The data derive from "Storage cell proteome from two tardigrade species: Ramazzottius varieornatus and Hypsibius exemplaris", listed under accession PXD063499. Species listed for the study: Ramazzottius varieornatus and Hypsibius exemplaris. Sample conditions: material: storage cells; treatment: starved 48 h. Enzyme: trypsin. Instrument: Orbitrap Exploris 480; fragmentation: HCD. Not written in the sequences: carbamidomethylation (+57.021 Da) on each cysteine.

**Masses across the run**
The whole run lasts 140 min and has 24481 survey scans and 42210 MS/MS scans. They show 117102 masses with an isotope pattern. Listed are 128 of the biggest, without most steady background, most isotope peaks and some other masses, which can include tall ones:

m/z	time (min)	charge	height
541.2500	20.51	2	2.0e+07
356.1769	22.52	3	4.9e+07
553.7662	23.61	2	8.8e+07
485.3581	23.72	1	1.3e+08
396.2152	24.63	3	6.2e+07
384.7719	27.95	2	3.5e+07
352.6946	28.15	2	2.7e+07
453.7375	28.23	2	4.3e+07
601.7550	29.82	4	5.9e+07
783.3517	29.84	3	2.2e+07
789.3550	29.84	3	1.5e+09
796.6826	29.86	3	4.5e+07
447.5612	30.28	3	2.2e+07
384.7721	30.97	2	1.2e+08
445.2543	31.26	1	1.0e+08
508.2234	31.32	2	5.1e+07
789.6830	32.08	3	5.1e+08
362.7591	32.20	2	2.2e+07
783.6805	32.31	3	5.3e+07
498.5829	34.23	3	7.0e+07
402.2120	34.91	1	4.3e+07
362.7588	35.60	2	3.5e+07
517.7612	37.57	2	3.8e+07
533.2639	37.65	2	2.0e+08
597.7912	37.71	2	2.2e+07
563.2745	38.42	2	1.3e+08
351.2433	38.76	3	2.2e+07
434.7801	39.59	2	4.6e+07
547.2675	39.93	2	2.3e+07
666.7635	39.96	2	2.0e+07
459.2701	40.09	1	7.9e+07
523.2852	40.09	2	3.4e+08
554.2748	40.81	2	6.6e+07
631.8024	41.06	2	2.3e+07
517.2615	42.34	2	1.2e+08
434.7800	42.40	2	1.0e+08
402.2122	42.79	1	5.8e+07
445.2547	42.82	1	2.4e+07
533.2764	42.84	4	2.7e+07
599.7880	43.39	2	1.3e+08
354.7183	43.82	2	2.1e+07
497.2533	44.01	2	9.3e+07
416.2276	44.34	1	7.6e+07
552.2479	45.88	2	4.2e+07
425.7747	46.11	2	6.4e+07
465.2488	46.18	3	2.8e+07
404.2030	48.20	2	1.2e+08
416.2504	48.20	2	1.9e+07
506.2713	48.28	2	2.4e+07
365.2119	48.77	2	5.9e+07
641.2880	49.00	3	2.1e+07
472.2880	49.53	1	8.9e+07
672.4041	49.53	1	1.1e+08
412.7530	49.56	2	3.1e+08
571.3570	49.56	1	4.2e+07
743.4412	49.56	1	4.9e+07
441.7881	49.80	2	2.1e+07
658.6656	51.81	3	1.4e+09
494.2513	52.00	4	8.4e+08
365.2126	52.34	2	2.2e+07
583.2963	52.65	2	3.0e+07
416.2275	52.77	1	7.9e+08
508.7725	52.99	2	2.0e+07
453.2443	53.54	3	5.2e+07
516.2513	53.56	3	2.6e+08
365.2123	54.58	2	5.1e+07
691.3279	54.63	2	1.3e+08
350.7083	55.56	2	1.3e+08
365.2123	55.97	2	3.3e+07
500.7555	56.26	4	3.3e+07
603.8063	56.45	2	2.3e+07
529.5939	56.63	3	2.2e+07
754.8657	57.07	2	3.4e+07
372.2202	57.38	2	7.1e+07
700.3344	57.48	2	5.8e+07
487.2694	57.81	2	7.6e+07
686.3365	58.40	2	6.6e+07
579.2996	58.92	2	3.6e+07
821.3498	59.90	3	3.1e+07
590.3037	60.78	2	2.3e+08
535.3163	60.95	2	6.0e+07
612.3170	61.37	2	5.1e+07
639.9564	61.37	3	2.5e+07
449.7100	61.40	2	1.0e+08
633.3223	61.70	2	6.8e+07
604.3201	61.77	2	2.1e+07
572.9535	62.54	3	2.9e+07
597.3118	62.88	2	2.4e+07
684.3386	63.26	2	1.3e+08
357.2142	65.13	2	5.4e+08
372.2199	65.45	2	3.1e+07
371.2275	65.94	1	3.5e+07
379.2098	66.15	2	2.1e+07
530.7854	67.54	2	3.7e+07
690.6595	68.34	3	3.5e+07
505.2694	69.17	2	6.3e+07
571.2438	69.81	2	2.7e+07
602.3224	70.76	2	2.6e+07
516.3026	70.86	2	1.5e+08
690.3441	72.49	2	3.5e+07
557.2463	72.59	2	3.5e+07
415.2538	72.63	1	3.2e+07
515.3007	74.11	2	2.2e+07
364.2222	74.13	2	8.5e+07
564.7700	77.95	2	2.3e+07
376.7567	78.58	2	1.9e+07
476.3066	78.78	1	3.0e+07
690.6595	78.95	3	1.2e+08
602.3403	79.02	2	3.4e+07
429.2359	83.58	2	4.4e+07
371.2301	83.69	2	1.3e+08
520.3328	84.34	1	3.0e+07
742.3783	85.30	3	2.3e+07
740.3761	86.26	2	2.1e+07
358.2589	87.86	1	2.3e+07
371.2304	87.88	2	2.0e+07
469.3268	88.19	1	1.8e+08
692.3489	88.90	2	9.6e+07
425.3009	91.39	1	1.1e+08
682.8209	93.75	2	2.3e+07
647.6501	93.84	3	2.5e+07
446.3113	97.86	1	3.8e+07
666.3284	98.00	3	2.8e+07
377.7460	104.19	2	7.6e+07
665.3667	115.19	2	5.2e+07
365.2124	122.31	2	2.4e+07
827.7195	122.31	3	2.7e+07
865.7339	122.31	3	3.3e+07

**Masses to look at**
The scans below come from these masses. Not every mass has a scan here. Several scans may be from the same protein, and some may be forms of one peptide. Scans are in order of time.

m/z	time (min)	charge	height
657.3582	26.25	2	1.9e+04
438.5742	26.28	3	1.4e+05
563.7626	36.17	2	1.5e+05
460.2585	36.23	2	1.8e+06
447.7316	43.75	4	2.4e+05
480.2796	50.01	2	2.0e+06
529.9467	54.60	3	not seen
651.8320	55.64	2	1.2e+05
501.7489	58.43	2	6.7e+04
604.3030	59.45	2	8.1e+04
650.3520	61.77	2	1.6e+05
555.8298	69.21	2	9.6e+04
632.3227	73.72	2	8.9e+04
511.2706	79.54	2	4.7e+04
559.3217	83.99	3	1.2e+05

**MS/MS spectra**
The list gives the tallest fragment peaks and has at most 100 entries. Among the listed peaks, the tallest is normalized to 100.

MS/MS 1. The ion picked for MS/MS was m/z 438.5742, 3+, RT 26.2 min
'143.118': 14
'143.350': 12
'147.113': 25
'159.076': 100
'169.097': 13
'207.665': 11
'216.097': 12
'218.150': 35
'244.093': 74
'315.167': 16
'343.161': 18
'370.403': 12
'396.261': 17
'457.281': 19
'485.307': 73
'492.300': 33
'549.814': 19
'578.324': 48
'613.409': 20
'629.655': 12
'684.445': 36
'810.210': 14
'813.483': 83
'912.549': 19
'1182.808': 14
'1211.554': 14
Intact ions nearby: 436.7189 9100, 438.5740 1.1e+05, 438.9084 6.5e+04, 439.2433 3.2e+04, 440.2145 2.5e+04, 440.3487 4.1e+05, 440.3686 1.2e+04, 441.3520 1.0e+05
Labelled peaks:
* 147.113 = y1
* 218.150 = y2
* 485.307 = y5
* 613.409 = y6
* 684.445 = y7
* 813.483 = y8
* 912.549 = y9
* 492.300 = y10^2
* 549.814 = y11^2
* 578.324 = y12^2
* 159.076 = b2
* 216.097 = b3
* 169.097 = internal-PA
* 244.093 = internal-AGD
* 343.161 = internal-GDAV
* 396.261 = internal-KPAV
Candidate: SAGDAVEAKPAVAK
Conf.: very likely
Alternative assignments: SAGDAVEAKPAAVK (long shot)

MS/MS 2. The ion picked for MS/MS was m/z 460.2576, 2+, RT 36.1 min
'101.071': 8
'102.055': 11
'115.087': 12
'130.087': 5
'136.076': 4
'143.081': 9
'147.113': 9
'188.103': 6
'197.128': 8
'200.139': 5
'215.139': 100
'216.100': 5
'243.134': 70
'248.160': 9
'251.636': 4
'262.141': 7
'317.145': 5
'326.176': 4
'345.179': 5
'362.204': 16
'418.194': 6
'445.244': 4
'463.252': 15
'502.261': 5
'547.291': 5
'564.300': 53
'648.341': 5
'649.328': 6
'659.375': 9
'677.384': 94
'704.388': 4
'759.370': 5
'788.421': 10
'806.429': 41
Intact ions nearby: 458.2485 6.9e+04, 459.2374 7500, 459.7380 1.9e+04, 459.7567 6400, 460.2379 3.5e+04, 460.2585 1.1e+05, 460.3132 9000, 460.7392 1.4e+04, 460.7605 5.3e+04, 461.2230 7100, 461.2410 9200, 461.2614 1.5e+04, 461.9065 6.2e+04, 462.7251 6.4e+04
Labelled peaks:
* 147.113 = y1
* 248.160 = y2
* 362.204 = y3
* 463.252 = y4
* 564.300 = y5
* 677.384 = y6
* 806.429 = y7
* 243.134 = b2
* 130.087 = y1-17
* 345.179 = y3-17
* 445.244 = y4-18
* 659.375 = y6-18
* 788.421 = y7-18
* 215.139 = a2
* 188.103 = internal-TN-28
* 216.100 = internal-TN
* 317.145 = internal-TTN
* 418.194 = internal-TTNT
* 102.055 = Imm-E
Candidate: LEITTNTK
Conf.: near certain

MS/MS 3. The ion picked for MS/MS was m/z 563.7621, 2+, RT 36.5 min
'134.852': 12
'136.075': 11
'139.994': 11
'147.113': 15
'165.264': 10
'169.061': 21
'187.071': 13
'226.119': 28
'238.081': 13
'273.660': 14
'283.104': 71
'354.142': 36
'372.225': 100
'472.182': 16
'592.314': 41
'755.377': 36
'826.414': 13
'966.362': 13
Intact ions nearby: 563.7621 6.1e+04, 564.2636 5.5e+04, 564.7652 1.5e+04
Labelled peaks:
* 147.113 = y1
* 372.225 = y3
* 592.314 = y5
* 755.377 = y6
* 826.414 = y7
* 187.071 = b2
* 169.061 = b2-18
* 283.104 = b3-18
* 354.142 = b4-18
* 226.119 = internal-PQ
* 136.075 = Imm-Y
Candidate: EGNAYGYPQK
Conf.: near certain

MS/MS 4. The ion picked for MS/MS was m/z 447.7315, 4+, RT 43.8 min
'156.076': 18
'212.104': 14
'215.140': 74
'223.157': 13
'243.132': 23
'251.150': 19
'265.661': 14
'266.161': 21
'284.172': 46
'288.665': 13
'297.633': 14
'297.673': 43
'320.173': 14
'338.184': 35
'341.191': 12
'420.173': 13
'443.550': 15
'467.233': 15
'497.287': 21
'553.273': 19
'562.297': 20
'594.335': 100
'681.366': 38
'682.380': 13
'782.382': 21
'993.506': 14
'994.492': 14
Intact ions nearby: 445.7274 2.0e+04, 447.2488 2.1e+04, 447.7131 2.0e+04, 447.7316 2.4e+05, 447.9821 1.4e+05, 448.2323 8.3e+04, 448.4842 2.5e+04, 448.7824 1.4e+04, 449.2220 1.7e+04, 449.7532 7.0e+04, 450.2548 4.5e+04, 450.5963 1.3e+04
Labelled peaks:
* 284.172 = y2
* 497.287 = y4
* 594.335 = y5
* 297.673 = y5^2
* 681.366 = y6
* 341.191 = y6^2
* 243.132 = b2
* 993.506 = b10
* 266.161 = y2-18
* 562.297 = b5-18
* 215.140 = a2
* 212.104 = internal-PN
* 223.157 = internal-LH-28
* 251.150 = internal-LH
* 320.173 = internal-SLH-18
* 338.184 = internal-SLH
Candidate: LESLHIADGGNSPNVHK
Conf.: very likely

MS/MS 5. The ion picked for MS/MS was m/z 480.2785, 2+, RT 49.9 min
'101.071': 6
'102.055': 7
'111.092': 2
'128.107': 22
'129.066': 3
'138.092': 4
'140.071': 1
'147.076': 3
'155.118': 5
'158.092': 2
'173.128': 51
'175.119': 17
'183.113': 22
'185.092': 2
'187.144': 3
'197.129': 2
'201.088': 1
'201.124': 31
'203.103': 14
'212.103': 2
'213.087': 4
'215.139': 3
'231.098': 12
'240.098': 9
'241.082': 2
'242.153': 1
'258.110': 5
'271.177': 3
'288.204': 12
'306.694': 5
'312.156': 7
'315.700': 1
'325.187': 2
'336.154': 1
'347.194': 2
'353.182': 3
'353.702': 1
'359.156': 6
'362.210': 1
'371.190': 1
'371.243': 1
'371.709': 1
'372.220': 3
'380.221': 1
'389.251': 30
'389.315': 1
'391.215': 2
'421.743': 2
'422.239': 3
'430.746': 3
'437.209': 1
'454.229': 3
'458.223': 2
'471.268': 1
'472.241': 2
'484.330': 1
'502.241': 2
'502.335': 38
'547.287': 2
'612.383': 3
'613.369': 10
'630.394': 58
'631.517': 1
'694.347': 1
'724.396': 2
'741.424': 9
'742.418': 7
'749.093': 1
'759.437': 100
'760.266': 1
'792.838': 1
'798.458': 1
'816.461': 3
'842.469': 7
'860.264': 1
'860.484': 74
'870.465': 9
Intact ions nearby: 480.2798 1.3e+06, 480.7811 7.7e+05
Labelled peaks:
* 175.119 = y1
* 288.204 = y2
* 389.251 = y3
* 502.335 = y4
* 630.394 = y5
* 315.700 = y5^2
* 759.437 = y6
* 380.221 = y6^2
* 860.484 = y7
* 430.746 = y7^2
* 201.124 = b2
* 458.223 = b4
* 158.092 = y1-17
* 271.177 = y2-17
* 371.243 = y3-18
* 372.220 = y3-17
* 484.330 = y4-18
* 612.383 = y5-18
* 613.369 = y5-17
* 306.694 = y5-18^2
* 741.424 = y6-18
* 371.709 = y6-17^2
* 842.469 = y7-18
* 421.743 = y7-18^2
* 183.113 = b2-18
* 312.156 = b3-18
* 173.128 = a2
* 187.144 = internal-LT-28
* 197.129 = internal-LT-18
* 203.103 = internal-TE-28
* 213.087 = internal-TE-18
* 215.139 = internal-LT
* 231.098 = internal-TE
* 240.098 = internal-EQ-18
* 258.110 = internal-EQ
* 353.182 = internal-EQL-18
* 359.156 = internal-TEQ
* 371.190 = internal-EQL
* 472.241 = internal-TEQL
* 101.071 = Imm-Q
* 102.055 = Imm-E
Candidate: VTEQLTLR
Conf.: near certain

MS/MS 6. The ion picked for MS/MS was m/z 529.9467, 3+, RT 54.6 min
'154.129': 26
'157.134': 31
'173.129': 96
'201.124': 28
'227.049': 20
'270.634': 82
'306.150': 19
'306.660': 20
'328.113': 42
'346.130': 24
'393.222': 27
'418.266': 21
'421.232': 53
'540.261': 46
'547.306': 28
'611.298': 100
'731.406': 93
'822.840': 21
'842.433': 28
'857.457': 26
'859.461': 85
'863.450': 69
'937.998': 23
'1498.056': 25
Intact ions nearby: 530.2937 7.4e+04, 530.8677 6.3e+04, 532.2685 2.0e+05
Labelled peaks:
* 418.266 = y4
* 547.306 = y5
* 863.450 = y9
* 393.222 = b4
* 540.261 = b5
* 270.634 = b5^2
* 611.298 = b6
* 306.150 = b6^2
* 201.124 = y4-17^2
Candidate: HAALM[Oxidation]AISATGEGLTK as its M+1 isotope
Conf.: very likely

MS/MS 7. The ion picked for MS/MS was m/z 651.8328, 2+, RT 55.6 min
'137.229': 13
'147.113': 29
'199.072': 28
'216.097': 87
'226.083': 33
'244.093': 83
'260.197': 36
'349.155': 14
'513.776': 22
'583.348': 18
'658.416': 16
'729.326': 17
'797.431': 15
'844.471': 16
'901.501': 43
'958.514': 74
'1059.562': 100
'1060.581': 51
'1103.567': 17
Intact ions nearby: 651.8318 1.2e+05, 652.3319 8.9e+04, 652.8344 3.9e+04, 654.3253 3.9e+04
Labelled peaks: nothing assigned
Candidate: unknown

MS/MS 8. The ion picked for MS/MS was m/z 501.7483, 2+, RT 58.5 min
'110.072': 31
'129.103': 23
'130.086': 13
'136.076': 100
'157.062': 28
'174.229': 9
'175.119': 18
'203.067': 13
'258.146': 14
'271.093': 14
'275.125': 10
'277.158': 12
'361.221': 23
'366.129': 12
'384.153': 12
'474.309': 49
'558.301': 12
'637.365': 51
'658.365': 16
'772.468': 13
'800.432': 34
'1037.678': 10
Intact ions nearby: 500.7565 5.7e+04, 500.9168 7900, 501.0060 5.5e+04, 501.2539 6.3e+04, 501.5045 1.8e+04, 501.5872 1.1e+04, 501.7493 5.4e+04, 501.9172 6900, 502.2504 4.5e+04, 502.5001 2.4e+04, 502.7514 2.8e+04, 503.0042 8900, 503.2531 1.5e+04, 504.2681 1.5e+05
Labelled peaks:
* 175.119 = y1
* 361.221 = y3
* 474.309 = y4
* 637.365 = y5
* 800.432 = y6
* 203.067 = b2
* 366.129 = b3
* 277.158 = internal-YL
* 136.076 = Imm-Y
Candidate: SDYYLVSR
Conf.: near certain

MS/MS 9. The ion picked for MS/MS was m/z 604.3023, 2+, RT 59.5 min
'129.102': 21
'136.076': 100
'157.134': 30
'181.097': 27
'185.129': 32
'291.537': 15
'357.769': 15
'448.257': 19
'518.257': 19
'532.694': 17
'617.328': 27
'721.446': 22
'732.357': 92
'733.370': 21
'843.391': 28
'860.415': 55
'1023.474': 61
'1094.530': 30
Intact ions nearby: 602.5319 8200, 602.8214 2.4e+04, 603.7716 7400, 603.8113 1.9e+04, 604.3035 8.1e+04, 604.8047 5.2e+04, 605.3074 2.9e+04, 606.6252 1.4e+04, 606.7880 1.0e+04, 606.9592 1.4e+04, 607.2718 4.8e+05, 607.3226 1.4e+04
Labelled peaks:
* 518.257 = y4
* 617.328 = y5
* 732.357 = y6
* 860.415 = y7
* 1023.474 = y8
* 185.129 = b2
* 843.391 = y7-17
* 157.134 = a2
* 136.076 = Imm-Y
Candidate: LAYQDVEVDR
Conf.: near certain

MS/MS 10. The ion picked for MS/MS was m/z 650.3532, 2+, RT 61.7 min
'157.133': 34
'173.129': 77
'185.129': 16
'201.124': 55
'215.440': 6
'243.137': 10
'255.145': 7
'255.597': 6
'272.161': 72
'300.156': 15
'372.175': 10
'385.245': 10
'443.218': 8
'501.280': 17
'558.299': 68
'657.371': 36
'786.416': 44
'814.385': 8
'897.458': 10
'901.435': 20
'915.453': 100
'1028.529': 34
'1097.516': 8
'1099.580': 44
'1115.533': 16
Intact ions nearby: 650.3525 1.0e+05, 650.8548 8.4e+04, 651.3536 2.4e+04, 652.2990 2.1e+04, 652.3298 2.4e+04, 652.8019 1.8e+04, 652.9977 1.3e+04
Labelled peaks:
* 501.280 = y5
* 558.299 = y6
* 657.371 = y7
* 786.416 = y8
* 915.453 = y9
* 1099.580 = y11
* 201.124 = b2
* 272.161 = b3
* 385.245 = b4
* 1028.529 = b11
* 255.145 = y2-17
* 173.129 = a2
* 157.133 = internal-IA-28
* 185.129 = internal-IA
* 243.137 = internal-IE
* 443.218 = internal-AIEE
Candidate: SIAIEEVGGATPR
Conf.: very likely

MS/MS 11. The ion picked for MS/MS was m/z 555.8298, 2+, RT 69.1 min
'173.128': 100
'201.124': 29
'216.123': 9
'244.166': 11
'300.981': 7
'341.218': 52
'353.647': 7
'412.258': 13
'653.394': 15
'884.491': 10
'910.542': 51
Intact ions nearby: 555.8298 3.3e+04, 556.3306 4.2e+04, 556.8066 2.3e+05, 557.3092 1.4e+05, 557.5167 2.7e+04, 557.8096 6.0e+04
Labelled peaks:
* 244.166 = y2
* 341.218 = y3
* 412.258 = y4
* 653.394 = y6
* 910.542 = y9
* 201.124 = b2
* 173.128 = a2
Candidate: SLGSILQAPPK
Conf.: near certain

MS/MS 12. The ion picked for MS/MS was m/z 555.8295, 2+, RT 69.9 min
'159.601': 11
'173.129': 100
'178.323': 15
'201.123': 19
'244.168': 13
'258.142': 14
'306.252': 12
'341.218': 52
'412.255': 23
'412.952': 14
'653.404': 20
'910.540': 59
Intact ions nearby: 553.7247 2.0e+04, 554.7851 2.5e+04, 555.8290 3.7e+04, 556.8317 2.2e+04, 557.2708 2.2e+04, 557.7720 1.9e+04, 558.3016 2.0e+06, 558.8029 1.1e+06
The same precursor as scan 11. The peaks in common include scan 11's b2, y2, y3, y4, y6 and y9.
Labelled peaks:
* 244.168 = y2
* 341.218 = y3
* 412.255 = y4
* 653.404 = y6
* 910.540 = y9
* 201.123 = b2
* 258.142 = b3
* 173.129 = a2
Candidate: SLGSILQAPPK
Conf.: near certain

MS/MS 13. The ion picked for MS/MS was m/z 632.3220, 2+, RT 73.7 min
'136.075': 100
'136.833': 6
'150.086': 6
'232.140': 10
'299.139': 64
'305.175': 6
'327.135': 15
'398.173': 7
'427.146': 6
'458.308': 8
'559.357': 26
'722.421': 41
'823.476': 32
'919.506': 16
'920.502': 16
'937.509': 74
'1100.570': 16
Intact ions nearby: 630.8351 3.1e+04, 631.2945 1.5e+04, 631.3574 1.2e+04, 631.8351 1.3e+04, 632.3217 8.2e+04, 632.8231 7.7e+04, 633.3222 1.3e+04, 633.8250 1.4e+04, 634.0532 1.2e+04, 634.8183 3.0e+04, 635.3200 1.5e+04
Labelled peaks:
* 232.140 = y2
* 458.308 = y4
* 559.357 = y5
* 722.421 = y6
* 823.476 = y7
* 937.509 = y8
* 1100.570 = y9
* 327.135 = b2
* 919.506 = y8-18
* 299.139 = a2
* 136.075 = Imm-Y
* 920.502 = y8-18 isotope
Candidate: YYNTYTIIGR
Conf.: near certain

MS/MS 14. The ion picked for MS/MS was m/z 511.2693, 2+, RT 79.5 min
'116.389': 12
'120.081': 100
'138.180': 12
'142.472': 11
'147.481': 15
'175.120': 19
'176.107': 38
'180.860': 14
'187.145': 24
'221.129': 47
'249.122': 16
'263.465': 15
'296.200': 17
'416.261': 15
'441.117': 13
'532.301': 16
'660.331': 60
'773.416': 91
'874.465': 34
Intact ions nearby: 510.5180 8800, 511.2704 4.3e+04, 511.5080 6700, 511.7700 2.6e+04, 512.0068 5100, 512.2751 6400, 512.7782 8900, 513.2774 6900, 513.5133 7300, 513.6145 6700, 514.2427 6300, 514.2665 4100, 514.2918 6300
Labelled peaks:
* 175.120 = y1
* 416.261 = y3
* 660.331 = y5
* 773.416 = y6
* 874.465 = y7
* 249.122 = b2
* 221.129 = a2
* 120.081 = Imm-F
Candidate: FTLEDLQR
Conf.: very likely

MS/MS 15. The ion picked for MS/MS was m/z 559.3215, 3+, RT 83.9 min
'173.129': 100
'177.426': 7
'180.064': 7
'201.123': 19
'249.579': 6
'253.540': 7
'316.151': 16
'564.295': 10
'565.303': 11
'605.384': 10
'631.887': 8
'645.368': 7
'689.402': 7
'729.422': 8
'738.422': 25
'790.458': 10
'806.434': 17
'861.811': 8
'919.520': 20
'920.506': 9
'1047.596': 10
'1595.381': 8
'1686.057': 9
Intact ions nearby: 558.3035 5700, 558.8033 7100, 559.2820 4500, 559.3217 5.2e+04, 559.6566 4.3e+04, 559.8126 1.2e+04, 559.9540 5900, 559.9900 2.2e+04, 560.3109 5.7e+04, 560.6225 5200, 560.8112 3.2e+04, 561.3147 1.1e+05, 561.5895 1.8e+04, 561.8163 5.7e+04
Labelled peaks:
* 564.295 = y5
* 806.434 = y7
* 919.520 = y8
* 1047.596 = y9
* 738.422 = y13^2
* 201.123 = b2
* 729.422 = y13-18^2
* 173.129 = a2
* 316.151 = internal-VDT
Candidate: TVVDTLKLEITTNTK
Conf.: very likely

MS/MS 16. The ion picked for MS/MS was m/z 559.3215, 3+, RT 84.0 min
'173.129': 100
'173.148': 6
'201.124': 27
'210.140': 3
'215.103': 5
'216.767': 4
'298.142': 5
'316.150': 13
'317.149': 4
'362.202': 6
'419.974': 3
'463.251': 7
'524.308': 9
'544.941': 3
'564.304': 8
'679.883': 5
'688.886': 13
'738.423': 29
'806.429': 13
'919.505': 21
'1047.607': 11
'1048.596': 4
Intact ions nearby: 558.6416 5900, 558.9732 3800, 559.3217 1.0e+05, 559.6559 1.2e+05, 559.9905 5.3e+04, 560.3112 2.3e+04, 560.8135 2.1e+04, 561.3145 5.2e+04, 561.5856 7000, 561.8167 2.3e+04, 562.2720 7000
The same precursor as scan 15 and at about the same time. Recurring here: that scan's b2, y5, y7, y8, y9 and y13^2.
Labelled peaks:
* 362.202 = y3
* 463.251 = y4
* 564.304 = y5
* 806.429 = y7
* 919.505 = y8
* 1047.607 = y9
* 524.308 = y9^2
* 688.886 = y12^2
* 738.423 = y13^2
* 201.124 = b2
* 679.883 = y12-18^2
* 173.129 = a2
* 215.103 = internal-VD
* 298.142 = internal-VDT-18
* 316.150 = internal-VDT
* 317.149 = internal-TTN
Candidate: TVVDTLKLEITTNTK
Conf.: near certain

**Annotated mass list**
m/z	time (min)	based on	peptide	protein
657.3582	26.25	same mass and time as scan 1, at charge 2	SAGDAVEAKPAVAK	Histone H2A (A0A1W0X0C2)
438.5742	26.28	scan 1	SAGDAVEAKPAVAK	Histone H2A (A0A1W0X0C2)
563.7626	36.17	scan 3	EGNAYGYPQK	Small ribosomal subunit protein RACK1 (A0A1W0WPH8)
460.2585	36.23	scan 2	LEITTNTK	Small ribosomal subunit protein RACK1 (A0A1W0WPH8)
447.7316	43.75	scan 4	LESLHIADGGNSPNVHK	Phosphatidylinositol transfer protein alpha isoform (A0A1W0WXD0)
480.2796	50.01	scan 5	VTEQLTLR	Small ribosomal subunit protein RACK1 (A0A1W0WPH8)
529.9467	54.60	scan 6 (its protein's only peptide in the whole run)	HAALM[Oxidation]AISATGEGLTK as its M+1 isotope	Uncharacterized protein (A0A1D1UEB5) (rests on one peptide)
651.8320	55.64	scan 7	unlabelled	-
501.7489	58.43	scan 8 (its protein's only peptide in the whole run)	SDYYLVSR	Uncharacterized protein (A0A1D1UEB5) (rests on one peptide)
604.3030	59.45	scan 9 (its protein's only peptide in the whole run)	LAYQDVEVDR	ADP-ribosylation factor GTPase-activating protein 2 (A0A1W0WTH8) (rests on one peptide)
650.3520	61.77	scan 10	SIAIEEVGGATPR	Pancreatic lipase-related protein 2 (A0A1W0WP63)
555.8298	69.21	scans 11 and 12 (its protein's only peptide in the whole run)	SLGSILQAPPK	Microsomal glutathione S-transferase 2 (A0A1W0X6M8) (rests on one peptide)
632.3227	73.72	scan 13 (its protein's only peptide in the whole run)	YYNTYTIIGR	Uncharacterized protein (A0A1D1V9B6) (rests on one peptide)
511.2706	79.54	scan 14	FTLEDLQR	Pancreatic lipase-related protein 2 (A0A1W0WP63)
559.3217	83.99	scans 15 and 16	TVVDTLKLEITTNTK	Small ribosomal subunit protein RACK1 (A0A1W0WPH8)

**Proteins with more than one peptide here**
- Scans 2, 3, 5, 15 and 16: 4 peptides of Small ribosomal subunit protein RACK1 (BV898_08827, A0A1W0WPH8). These scans cover residues 7-14, 57-66 and 274-288 of its 329 residues.
- Scans 6 and 8: 2 peptides of Uncharacterized protein (RvY_00618-1, A0A1D1UEB5, Ramazzottius varieornatus). These scans cover residues 379-394 and 838-845 of its 1118 residues.
- Scans 10 and 14: 2 peptides of Pancreatic lipase-related protein 2 (BV898_08977, A0A1W0WP63). These scans cover residues 474-481 and 505-517 of its 548 residues.